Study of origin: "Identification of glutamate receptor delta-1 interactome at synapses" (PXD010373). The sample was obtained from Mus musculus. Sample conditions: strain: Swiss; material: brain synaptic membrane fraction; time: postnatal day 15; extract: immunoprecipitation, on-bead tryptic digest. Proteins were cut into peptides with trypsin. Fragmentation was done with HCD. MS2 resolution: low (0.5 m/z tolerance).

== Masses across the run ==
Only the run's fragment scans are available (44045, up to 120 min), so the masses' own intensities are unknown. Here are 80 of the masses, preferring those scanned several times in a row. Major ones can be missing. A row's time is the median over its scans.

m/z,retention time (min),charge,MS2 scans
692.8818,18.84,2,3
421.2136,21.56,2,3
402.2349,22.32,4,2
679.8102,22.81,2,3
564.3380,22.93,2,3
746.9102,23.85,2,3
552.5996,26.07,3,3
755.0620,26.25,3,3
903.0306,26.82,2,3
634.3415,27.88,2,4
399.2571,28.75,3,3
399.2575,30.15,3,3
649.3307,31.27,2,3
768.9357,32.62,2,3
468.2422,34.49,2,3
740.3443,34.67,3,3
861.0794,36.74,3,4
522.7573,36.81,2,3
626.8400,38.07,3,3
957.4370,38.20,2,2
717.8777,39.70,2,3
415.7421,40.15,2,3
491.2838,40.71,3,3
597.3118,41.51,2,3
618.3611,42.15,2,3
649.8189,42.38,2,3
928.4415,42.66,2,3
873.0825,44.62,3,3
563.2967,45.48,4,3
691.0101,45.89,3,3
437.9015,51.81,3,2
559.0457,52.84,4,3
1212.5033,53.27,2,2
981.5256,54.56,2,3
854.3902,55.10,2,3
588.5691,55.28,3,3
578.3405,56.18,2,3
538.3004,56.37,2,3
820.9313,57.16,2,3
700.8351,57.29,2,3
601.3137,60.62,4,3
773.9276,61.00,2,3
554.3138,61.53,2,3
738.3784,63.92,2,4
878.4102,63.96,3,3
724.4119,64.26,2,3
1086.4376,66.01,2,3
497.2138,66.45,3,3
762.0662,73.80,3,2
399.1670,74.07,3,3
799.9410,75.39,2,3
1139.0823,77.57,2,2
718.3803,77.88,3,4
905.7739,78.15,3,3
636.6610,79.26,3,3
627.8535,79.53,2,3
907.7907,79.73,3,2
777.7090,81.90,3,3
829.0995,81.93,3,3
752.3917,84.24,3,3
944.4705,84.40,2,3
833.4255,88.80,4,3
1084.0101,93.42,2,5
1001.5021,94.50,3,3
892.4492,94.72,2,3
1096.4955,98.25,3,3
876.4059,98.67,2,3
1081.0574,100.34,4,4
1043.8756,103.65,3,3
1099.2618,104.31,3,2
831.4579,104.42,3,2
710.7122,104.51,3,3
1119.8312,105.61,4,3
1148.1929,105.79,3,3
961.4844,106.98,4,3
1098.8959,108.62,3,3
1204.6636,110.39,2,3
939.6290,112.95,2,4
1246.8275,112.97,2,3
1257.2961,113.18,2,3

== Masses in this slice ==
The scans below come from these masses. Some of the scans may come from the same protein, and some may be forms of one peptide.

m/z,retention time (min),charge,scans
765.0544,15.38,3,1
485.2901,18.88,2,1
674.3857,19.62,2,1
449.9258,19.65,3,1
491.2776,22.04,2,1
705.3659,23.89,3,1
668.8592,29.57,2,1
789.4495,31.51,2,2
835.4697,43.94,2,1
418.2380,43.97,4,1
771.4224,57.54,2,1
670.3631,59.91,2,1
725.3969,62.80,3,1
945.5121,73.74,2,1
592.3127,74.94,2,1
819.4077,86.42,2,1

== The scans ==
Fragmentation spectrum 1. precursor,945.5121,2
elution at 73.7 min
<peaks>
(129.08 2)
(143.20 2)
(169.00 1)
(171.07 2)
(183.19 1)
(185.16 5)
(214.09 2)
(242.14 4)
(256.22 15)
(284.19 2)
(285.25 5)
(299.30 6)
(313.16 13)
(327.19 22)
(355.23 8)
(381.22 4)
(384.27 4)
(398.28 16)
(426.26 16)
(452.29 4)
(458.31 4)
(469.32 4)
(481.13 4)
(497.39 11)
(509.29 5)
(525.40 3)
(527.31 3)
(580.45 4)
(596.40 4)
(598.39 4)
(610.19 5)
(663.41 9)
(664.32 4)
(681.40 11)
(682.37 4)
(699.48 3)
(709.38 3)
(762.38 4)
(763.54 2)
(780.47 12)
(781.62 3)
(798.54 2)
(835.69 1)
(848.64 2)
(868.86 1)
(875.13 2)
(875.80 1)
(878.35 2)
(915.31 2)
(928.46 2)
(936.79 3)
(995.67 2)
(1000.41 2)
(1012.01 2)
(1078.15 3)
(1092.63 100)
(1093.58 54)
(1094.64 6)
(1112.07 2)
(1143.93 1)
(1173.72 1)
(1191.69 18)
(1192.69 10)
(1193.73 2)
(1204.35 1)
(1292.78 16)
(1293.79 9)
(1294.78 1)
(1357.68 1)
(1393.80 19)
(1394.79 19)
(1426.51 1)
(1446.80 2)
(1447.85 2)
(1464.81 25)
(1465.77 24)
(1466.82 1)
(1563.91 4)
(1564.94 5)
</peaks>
Likeliest peptide: LAAAVATTVPFSATMSPVR (prob. 99%)
Matched peaks:
y4	458.31
y10	1092.63
y11	1191.69
y11^2+	596.40
y12	1292.78
y13	1393.80
y14	1464.81
y15	1563.91
b2	185.16
b3	256.22
b4	327.19
b5	426.26
b6	497.39
b7	598.39
b8	699.48
b9	798.54
y14-H2O	1446.80
y14-NH3	1447.85
b7-H2O	580.45
b8-H2O	681.40
b9-H2O	780.47
a4	299.30
a5	398.28
a6	469.32
precursor-H2O^2+	936.79
b8-H2O isotope	682.37
b9-H2O isotope	781.62
y10 isotope	1093.58
y11 isotope	1192.69
y12 isotope	1293.79
y13 isotope	1394.79
y14 isotope	1465.77

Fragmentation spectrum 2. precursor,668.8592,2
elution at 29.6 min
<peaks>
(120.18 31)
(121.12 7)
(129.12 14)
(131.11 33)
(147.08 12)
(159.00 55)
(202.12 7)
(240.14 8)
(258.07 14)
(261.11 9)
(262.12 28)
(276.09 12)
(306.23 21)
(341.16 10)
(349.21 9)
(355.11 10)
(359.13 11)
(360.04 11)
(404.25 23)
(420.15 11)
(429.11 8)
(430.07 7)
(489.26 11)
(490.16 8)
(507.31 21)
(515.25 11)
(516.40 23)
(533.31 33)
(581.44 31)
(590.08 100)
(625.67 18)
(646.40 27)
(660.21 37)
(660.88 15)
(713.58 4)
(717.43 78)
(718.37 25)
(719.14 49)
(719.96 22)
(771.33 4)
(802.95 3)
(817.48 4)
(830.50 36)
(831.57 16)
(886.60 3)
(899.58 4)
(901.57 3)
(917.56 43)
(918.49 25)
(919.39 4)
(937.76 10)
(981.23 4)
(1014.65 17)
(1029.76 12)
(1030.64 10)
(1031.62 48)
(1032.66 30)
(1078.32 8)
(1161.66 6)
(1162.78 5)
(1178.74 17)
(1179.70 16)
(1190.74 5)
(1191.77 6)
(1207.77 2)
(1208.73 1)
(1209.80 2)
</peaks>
Likeliest peptide: SAFNSIAIEKEK (prob. 99%)
Matched peaks:
y1	147.08
y2	276.09
y3	404.25
y4	533.31
y5	646.40
y6	717.43
y7	830.50
y8	917.56
y9	1031.62
y9^2+	516.40
y10	1178.74
y10^2+	590.08
y11^2+	625.67
b2	159.00
b3	306.23
b4	420.15
b5	507.31
b11	1190.74
y1-H2O	129.12
y4-H2O	515.25
y8-H2O	899.58
y9-NH3	1014.65
y10-NH3	1161.66
b5-H2O	489.26
a2	131.11
precursor-H2O^2+	660.21
imm. F	120.18
y6 isotope	718.37
y7 isotope	831.57
y8 isotope	918.49
y9 isotope	1032.66
y10-NH3 isotope	1162.78
y10 isotope	1179.70

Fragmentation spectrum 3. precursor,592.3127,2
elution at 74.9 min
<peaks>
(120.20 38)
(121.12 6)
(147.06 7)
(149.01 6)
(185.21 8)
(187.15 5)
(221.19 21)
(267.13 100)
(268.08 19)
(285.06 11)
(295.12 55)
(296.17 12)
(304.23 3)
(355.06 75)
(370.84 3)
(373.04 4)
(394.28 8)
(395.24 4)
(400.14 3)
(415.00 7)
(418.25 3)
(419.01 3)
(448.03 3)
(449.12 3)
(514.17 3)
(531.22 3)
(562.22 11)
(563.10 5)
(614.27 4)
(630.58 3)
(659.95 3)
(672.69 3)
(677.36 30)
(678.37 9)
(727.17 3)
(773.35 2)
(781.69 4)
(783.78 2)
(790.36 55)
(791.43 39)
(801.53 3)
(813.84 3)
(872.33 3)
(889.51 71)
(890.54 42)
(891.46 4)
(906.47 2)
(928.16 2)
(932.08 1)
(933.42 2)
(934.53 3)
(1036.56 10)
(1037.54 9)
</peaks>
Likeliest peptide: FFVLDNGMLK (prob. 99%)
Matched peaks:
y1	147.06
y5	562.22
y6	677.36
y7	790.36
y8	889.51
y9	1036.56
b2	295.12
b3	394.28
b9	1037.54
y7-NH3	773.35
b8-H2O	906.47
a2	267.13
y5 isotope	563.10
y6 isotope	678.37
y8 isotope	890.54

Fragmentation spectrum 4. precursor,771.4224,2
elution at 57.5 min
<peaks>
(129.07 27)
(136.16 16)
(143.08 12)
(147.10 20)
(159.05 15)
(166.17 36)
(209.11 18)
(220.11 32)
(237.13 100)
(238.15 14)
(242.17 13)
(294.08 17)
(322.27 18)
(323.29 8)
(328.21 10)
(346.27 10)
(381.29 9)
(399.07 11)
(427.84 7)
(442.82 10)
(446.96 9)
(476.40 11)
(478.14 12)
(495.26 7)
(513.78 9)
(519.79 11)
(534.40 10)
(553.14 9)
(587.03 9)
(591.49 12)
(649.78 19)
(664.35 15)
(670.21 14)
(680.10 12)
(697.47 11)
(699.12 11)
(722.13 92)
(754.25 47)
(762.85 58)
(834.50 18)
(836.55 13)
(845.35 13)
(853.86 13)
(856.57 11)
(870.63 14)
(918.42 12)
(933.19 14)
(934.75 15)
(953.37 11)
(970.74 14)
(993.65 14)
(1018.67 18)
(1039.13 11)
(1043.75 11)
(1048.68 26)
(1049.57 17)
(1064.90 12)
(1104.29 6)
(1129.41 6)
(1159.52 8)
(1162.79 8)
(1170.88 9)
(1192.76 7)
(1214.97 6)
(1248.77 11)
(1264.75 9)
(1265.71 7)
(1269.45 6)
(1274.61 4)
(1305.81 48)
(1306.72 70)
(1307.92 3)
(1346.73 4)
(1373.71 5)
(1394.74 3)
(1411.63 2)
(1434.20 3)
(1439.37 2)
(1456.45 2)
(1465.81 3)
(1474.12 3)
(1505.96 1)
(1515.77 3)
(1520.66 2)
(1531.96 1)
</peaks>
Likeliest peptide: VHGSIDVGLSVMSIK (prob. 99%)
Matched peaks:
y1	147.10
y4	478.14
y6	664.35
y8	834.50
y10	1048.68
y12	1248.77
y13	1305.81
y14^2+	722.13
b2	237.13
b3	294.08
b4	381.29
y1-H2O	129.07
y2-H2O	242.17
b5-H2O	476.40
a2	209.11
precursor-H2O^2+	762.85
y10 isotope	1049.57

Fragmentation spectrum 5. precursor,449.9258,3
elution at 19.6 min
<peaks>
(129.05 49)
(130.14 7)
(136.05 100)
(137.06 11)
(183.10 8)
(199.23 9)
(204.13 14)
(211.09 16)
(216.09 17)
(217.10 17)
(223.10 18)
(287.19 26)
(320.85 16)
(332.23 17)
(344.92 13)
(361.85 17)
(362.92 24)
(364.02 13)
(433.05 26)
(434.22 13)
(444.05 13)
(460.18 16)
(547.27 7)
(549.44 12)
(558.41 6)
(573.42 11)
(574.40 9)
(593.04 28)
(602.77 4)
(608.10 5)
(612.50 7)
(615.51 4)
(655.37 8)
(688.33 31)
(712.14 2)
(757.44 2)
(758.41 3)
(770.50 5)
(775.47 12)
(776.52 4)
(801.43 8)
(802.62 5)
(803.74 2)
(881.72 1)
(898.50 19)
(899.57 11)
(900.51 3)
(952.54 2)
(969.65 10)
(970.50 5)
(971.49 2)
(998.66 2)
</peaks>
Likeliest peptide: YSKAPLDIQKGK (prob. 99%)
Matched peaks:
y2	204.13
y3	332.23
y4	460.18
y5	573.42
y5^2+	287.19
y6	688.33
y6^2+	344.92
y7	801.43
y8	898.50
y9	969.65
y10^2+	549.44
y11^2+	593.04
b5	547.27
b7	775.47
y1-H2O	129.05
y9-NH3	952.54
b7-H2O	757.44
b7-NH3	758.41
a2	223.10
precursor-H2O^3+	444.05
imm. Y	136.05
b7 isotope	776.52
y7 isotope	802.62
y8 isotope	899.57
y9 isotope	970.50

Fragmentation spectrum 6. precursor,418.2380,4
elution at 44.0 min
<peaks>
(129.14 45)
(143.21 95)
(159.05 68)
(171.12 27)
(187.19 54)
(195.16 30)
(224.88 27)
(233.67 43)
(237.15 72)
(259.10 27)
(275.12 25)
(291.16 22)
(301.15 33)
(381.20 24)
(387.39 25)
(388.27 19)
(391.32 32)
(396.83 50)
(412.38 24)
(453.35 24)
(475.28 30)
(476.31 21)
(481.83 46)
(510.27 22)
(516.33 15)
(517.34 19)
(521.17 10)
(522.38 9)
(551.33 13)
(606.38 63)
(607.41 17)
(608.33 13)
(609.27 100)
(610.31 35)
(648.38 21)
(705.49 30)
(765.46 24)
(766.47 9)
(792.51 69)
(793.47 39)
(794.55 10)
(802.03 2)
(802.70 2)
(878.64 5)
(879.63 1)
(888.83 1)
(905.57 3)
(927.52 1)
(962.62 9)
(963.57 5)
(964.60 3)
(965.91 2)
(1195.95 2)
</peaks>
Against scan 4, this peptide measures about 128.09 Da heavier. The peaks in common include that scan's b2 and b4. Shifted by that mass: scan 4's y1 to 275.12 (y2 here), y4 to 606.38 (y5 here), y6 to 792.51 (y7 here), y8 to 962.62 (y9 here).
Likeliest peptide: VHGSIDVGLSVMSIKK (prob. 99%)
Matched peaks:
y2	275.12
y3	388.27
y4	475.28
y5	606.38
y6	705.49
y7	792.51
y7^2+	396.83
y8	905.57
y8^2+	453.35
y9	962.62
y9^2+	481.83
b2	237.15
b4	381.20
b6	609.27
b8	765.46
b9	878.64
y1-H2O	129.14
y5 isotope	607.41
b6 isotope	610.31
b8 isotope	766.47
y7 isotope	793.47
b9 isotope	879.63
y9 isotope	963.57

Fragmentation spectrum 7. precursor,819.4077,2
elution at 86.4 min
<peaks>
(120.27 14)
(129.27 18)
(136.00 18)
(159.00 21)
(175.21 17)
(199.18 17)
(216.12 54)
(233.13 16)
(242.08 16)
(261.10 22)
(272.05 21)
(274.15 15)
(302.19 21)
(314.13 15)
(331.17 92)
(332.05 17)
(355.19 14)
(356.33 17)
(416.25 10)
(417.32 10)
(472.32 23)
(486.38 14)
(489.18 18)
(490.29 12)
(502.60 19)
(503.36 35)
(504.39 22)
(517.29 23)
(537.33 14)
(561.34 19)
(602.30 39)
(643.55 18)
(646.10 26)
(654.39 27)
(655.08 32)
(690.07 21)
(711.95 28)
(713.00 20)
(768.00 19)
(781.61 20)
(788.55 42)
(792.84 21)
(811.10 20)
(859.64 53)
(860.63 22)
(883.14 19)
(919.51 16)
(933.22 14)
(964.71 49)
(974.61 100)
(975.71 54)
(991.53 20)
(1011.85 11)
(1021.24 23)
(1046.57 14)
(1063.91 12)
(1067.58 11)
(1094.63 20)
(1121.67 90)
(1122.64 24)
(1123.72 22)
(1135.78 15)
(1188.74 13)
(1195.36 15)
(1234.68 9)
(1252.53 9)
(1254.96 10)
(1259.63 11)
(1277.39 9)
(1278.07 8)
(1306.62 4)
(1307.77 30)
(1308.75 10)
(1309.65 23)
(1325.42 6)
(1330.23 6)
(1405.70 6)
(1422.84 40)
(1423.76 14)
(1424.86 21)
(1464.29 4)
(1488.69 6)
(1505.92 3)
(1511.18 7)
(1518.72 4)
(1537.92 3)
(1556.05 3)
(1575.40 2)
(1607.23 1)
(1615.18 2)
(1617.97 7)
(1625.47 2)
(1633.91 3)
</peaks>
Likeliest peptide: SQDWFDAWVSKLR (prob. 99%)
Matched peaks:
y1	175.21
y3	416.25
y4	503.36
y5	602.30
y6	788.55
y7	859.64
y8	974.61
y9	1121.67
y9^2+	561.34
y10	1307.77
y10^2+	654.39
y11	1422.84
y11^2+	711.95
b2	216.12
b3	331.17
b4	517.29
y4-NH3	486.38
y11-NH3	1405.70
b2-NH3	199.18
b3-NH3	314.13
a4	489.18
imm. F	120.27
y7 isotope	860.63
y8 isotope	975.71
y9 isotope	1122.64
y10 isotope	1308.75
y11 isotope	1423.76

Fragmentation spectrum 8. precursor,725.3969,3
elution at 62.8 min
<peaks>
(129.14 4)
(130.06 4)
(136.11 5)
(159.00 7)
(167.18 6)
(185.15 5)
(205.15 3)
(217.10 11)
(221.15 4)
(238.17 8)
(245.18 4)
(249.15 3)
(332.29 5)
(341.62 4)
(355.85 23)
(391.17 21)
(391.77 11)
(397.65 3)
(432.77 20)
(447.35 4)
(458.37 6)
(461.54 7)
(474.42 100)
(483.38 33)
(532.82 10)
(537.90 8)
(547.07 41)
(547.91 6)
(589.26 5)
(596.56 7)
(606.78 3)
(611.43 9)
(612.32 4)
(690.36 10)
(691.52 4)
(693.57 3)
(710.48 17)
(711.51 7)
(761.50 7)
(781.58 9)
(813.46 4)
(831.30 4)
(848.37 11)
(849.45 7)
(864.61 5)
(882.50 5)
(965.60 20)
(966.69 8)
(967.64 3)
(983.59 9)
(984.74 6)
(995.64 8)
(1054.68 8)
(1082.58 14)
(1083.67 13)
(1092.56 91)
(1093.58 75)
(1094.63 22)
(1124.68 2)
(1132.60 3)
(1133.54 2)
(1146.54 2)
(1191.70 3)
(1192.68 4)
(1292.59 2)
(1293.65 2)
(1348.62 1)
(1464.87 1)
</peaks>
Compared with scan 1, the neutral mass is about 284.16 Da heavier. Recurring here: that scan's y4, y10, y11, y11^2+, y12 and y14. Shifted by that mass: that scan's b4 to 611.43 (b6 here), b5 to 710.48 (b7 here), b6 to 781.58 (b8 here), b7 to 882.50 (b9 here), b8 to 983.59 (b10 here).
Likeliest peptide: QRLAAAVATTVPFSATMSPVR (prob. 99%)
Matched peaks:
y4	458.37
y5	589.26
y6	690.36
y7	761.50
y8	848.37
y9	995.64
y10	1092.56
y10^2+	547.07
y11	1191.70
y11^2+	596.56
y12	1292.59
y14	1464.87
b6	611.43
b7	710.48
b7^2+	355.85
b8	781.58
b8^2+	391.17
b9	882.50
b10	983.59
b11	1082.58
y10-H2O^2+	537.90
b9-H2O	864.61
b9-H2O^2+	432.77
b10-H2O	965.60
b10-H2O^2+	483.38
b11-H2O^2+	532.82
b6 isotope	612.32
y6 isotope	691.52
b7 isotope	711.51
y8 isotope	849.45
b10-H2O isotope	966.69
b10 isotope	984.74
y10 isotope	1093.58

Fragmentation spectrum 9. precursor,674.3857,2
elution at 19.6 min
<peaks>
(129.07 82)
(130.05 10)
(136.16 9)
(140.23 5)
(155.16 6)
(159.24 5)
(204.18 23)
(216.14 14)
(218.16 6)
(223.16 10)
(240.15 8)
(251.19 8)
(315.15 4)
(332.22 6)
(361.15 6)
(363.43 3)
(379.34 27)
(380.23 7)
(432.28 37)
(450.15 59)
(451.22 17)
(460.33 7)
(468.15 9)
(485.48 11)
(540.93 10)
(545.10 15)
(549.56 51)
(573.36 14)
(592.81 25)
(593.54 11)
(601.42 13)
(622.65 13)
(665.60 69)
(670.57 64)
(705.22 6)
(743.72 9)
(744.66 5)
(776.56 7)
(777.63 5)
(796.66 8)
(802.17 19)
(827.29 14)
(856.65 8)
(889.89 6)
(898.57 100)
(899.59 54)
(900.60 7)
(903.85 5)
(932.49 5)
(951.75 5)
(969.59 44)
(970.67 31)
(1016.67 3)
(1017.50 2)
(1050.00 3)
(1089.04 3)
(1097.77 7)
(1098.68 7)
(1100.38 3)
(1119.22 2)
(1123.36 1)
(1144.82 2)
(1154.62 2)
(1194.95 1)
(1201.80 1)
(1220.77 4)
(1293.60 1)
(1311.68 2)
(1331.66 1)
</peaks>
Same neutral mass as scan 5, at another charge and at about the same time. Shared peaks include scan 5's y2, y3, y4, y5, y8, y9 and y10^2+.
Likeliest peptide: YSKAPLDIQKGK (prob. 99%)
Matched peaks:
y2	204.18
y3	332.22
y4	460.33
y5	573.36
y8	898.57
y9	969.59
y9^2+	485.48
y10	1097.77
y10^2+	549.56
b2	251.19
b3	379.34
b9	1016.67
b11^2+	601.42
y1-H2O	129.07
y3-NH3	315.15
b3-H2O	361.15
b4-H2O	432.28
a2	223.16
b4 or y8^2+	450.15
precursor-H2O^2+	665.60
b3 isotope	380.23
y8 isotope	899.59
y9 isotope	970.67
b9 isotope	1017.50

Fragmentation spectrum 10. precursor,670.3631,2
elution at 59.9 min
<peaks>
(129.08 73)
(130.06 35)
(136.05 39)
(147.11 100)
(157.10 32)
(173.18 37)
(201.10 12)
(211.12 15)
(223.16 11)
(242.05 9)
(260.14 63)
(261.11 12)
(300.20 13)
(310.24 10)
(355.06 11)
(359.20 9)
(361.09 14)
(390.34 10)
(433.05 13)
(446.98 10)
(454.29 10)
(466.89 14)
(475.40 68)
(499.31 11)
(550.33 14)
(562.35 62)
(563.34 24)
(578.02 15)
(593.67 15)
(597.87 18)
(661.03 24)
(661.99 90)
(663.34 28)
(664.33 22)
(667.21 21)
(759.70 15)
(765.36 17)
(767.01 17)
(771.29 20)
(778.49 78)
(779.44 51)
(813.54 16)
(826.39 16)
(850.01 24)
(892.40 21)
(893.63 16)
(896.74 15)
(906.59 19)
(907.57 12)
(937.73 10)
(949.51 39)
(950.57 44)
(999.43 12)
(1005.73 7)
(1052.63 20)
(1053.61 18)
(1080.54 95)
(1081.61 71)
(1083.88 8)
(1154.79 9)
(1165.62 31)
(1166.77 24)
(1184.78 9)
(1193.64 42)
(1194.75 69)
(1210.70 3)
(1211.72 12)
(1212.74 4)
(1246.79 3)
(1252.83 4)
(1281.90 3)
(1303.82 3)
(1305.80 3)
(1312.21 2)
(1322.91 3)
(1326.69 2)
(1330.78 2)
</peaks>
Compared with scan 3, the neutral mass is about 156.10 Da heavier. Recurring here: that scan's y1 and y5. Moved by the same mass: scan 3's b3 to 550.33 (b4 here), b9 to 1193.64 (b10 here).
Likeliest peptide: RFFVLDNGMLK (prob. 99%)
Matched peaks:
y1	147.11
y2	260.14
y5	562.35
b4	550.33
b5	663.34
b6	778.49
b7	892.40
b7^2+	446.98
b8	949.51
b8^2+	475.40
b9	1080.54
b10	1193.64
a1 or y1-H2O	129.08
y5 isotope	563.34
b6 isotope	779.44
b9 isotope	1081.61

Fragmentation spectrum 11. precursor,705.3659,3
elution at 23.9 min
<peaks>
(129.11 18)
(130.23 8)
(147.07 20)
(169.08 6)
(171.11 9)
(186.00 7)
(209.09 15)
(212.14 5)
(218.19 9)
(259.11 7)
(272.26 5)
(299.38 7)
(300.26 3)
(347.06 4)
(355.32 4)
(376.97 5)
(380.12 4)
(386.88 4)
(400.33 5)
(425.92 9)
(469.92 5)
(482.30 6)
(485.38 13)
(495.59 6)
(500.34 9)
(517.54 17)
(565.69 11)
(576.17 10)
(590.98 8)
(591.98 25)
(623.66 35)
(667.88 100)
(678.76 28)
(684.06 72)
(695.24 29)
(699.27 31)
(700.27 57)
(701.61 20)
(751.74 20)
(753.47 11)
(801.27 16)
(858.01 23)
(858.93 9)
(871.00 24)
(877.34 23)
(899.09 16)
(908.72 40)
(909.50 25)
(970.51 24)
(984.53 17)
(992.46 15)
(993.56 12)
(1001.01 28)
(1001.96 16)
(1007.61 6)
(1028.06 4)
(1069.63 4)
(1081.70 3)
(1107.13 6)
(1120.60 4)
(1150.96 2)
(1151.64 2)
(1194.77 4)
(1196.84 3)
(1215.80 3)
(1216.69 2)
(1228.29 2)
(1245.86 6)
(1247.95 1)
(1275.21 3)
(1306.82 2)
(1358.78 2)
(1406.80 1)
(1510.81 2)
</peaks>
Likeliest peptide: IGQTNVQKPDRHEGFM[+15.9949]LK (prob. 99%)
Matched peaks:
y1	147.07
y7	877.34
y8^2+	517.54
y10^2+	623.66
y12^2+	751.74
y13^2+	801.27
y14^2+	858.01
y15^2+	908.72
y17^2+	1001.01
y17^3+	667.88
b2	171.11
b3	299.38
b4	400.33
b10	1081.70
b17^2+	984.53
y1-H2O	129.11
y17-NH3^2+ or y17-H2O^2+	992.46
precursor-H2O^3+	699.27

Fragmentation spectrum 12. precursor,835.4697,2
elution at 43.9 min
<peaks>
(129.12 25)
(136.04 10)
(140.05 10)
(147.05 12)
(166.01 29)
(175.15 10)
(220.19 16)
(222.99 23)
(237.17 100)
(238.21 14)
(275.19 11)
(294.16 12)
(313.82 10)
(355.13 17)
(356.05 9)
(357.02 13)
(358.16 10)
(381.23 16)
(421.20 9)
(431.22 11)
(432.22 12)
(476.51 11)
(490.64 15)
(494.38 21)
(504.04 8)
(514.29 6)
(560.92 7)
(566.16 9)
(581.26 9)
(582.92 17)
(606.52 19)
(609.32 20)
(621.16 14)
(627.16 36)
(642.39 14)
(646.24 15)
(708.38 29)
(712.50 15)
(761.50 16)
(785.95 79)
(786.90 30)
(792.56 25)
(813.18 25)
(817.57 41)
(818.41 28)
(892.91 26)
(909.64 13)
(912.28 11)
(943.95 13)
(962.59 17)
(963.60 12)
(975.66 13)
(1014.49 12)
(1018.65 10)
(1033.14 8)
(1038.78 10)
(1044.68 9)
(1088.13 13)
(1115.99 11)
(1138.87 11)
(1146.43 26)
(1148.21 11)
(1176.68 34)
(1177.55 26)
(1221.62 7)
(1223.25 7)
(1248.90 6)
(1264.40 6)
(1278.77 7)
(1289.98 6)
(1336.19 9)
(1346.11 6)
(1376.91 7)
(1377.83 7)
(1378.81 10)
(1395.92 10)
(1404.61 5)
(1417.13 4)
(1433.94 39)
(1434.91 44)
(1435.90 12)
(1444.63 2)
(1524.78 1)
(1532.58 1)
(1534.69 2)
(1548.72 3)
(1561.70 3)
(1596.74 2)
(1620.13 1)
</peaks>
Same neutral mass as scan 6, at another charge and at about the same time. The peaks in common include that scan's b2, b4, b6, y2, y5, y7 and y9.
Likeliest peptide: VHGSIDVGLSVMSIKK (prob. 99%)
Matched peaks:
y1	147.05
y2	275.19
y5	606.52
y7	792.56
y9	962.59
y11	1176.68
y12	1289.98
y13	1376.91
y14	1433.94
y15^2+	785.95
b2	237.17
b3	294.16
b4	381.23
b5	494.38
b6	609.32
b7	708.38
y1-H2O	129.12
y10-NH3	1044.68
b14-H2O	1377.83
a6	581.26
y9 isotope	963.60
y11 isotope	1177.55
y14 isotope	1434.91

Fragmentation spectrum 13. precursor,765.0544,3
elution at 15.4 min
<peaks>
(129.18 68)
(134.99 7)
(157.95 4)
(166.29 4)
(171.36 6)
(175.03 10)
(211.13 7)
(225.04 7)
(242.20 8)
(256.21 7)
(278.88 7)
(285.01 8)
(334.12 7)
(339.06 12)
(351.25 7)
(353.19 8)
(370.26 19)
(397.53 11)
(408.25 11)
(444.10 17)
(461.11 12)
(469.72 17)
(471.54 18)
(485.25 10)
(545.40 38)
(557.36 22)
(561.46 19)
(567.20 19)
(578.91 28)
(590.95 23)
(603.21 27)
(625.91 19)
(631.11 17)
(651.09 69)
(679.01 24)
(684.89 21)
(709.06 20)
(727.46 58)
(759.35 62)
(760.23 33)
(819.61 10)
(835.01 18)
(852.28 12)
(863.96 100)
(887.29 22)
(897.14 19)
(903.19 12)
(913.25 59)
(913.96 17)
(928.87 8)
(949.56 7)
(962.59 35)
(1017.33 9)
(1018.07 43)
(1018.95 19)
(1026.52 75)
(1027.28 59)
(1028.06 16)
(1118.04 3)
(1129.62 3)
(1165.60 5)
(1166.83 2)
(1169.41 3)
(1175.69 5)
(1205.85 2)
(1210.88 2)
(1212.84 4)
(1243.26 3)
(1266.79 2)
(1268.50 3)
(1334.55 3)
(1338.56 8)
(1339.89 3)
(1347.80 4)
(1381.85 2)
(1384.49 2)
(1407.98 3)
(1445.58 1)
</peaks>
Likeliest peptide: LKQVVSEQDHNKGHSTQMAR (prob. 99%)
Matched peaks:
y1	175.03
y8	887.29
y8^2+	444.10
y10	1129.62
y14^2+	819.61
y16^2+	913.25
y17^2+	962.59
y18^2+	1026.52
y18^3+	684.89
y19^3+	727.46
b2	242.20
b3	370.26
b12^3+	469.72
y1-NH3	157.95
b2-NH3	225.04
b3-NH3	353.19
precursor-H2O^3+	759.35

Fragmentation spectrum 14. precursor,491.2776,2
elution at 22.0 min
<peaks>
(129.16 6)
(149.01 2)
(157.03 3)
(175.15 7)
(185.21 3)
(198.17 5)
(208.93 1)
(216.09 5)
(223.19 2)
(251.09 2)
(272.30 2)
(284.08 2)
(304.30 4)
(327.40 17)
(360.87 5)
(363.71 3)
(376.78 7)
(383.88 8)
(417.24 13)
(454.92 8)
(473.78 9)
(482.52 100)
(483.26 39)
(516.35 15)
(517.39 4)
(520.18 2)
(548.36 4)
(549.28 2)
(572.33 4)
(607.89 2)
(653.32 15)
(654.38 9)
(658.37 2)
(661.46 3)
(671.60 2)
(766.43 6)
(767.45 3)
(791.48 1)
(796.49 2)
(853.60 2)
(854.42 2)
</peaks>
Likeliest peptide: QSIHVLER (prob. 99%)
Matched peaks:
y1	175.15
y2	304.30
y3	417.24
y4	516.35
y5	653.32
y5^2+	327.40
y6	766.43
y6^2+	383.88
y7	853.60
b2	216.09
y1-H2O	157.03
b2-H2O	198.17
b5-NH3	548.36
b6-NH3	661.46
precursor-H2O^2+	482.52
precursor-NH3^2+	483.26
y4 isotope	517.39
y6 isotope	767.45

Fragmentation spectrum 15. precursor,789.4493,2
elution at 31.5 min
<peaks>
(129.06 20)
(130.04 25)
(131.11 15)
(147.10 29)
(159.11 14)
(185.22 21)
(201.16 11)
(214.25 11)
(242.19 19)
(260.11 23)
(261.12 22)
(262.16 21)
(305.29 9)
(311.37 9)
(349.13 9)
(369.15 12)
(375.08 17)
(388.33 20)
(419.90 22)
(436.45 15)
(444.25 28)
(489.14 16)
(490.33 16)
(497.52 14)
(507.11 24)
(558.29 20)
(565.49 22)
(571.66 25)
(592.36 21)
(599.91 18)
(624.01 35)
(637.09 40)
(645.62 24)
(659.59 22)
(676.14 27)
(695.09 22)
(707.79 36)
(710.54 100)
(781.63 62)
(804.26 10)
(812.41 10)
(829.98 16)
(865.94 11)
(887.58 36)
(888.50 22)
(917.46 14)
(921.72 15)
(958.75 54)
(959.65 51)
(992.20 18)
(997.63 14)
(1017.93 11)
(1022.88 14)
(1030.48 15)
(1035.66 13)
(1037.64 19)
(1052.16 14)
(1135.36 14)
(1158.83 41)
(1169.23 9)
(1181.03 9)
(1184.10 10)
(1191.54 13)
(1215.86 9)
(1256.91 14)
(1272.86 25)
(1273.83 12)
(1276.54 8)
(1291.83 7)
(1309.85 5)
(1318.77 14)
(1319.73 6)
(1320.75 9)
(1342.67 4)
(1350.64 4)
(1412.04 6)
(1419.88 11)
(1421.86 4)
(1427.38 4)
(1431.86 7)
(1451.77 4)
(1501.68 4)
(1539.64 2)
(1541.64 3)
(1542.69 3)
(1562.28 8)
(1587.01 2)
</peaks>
Relative to scan 2, the neutral mass is about 241.18 Da heavier. Shared peaks include scan 2's b2, b5 and y1. Moved by the same mass: that scan's b11 to 1431.86 (b13 here), y3 to 645.62 (y5 here), y5 to 887.58 (y7 here), y6 to 958.75 (y8 here), y8 to 1158.83 (y10 here).
Likeliest peptide: SAFNSIAIEKEKLK (prob. 99%)
Matched peaks:
y1	147.10
y2	260.11
y3	388.33
y5	645.62
y7	887.58
y7^2+	444.25
y8	958.75
y10	1158.83
y11	1272.86
y11^2+	637.09
y12	1419.88
y12^2+	710.54
b2	159.11
b5	507.11
b8	804.26
b12	1318.77
b13	1431.86
y1-H2O	129.06
y1-NH3	130.04
y2-H2O	242.19
b5-H2O	489.14
b5-NH3	490.33
a6	592.36
y7 isotope	888.50
y11 isotope	1273.83
b12 isotope	1319.73

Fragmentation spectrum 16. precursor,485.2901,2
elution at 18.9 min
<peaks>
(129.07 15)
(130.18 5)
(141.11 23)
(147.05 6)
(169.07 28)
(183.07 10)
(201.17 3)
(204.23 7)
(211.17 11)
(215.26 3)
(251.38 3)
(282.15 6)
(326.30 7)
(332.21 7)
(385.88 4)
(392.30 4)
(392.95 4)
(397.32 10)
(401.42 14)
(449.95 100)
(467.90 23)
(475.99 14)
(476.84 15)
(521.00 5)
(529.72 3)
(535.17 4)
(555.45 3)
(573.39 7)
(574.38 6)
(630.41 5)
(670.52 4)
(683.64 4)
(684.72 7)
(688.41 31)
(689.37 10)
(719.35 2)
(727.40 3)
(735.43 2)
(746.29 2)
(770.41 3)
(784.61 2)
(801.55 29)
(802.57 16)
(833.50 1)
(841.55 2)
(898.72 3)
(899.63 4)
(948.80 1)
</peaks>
Against scan 5, the neutral mass is about 378.19 Da lighter. Shared peaks include that scan's y2, y3, y5, y6 and y7. Shifted by that mass: scan 5's b5 to 169.07 (b2 here), b7 to 397.32 (b4 here).
Likeliest peptide: APLDIQKGK (prob. 99%)
Matched peaks:
y1	147.05
y2	204.23
y3	332.21
y5	573.39
y6	688.41
y7	801.55
y7^2+	401.42
y8^2+	449.95
b2	169.07
b3	282.15
b4	397.32
y1-H2O	129.07
a2	141.11
y6 isotope	689.37
y7 isotope	802.57

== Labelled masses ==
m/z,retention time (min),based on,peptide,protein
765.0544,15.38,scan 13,LKQVVSEQDHNKGHSTQMAR,Osbpl6
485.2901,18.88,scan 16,APLDIQKGK,Osbpl6
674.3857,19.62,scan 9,YSKAPLDIQKGK,Osbpl6
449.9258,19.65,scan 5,YSKAPLDIQKGK,Osbpl6
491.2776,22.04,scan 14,QSIHVLER,Osbpl6
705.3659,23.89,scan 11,IGQTNVQKPDRHEGFM[+15.9949]LK,Osbpl6
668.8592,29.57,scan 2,SAFNSIAIEKEK,Osbpl6
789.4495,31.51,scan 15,SAFNSIAIEKEKLK,Osbpl6
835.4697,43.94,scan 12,VHGSIDVGLSVMSIKK,Osbpl6
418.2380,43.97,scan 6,VHGSIDVGLSVMSIKK,Osbpl6
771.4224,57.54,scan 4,VHGSIDVGLSVMSIK,Osbpl6
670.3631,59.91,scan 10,RFFVLDNGMLK,Osbpl6
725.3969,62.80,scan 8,QRLAAAVATTVPFSATMSPVR,Osbpl6
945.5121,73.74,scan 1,LAAAVATTVPFSATMSPVR,Osbpl6
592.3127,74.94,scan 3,FFVLDNGMLK,Osbpl6
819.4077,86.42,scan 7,SQDWFDAWVSKLR,Osbpl6

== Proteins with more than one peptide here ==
- Scans 1, 2, 3, 4, 5, 6, 7, 8, 9, 10, 11, 12, 13, 14, 15 and 16: 14 peptides of Oxysterol-binding protein-related protein 6 (Osbpl6, Q8BXR9). These scans cover residues 34-41, 78-95, 107-145, 165-177, 345-365 and 416-447 of its 959 residues.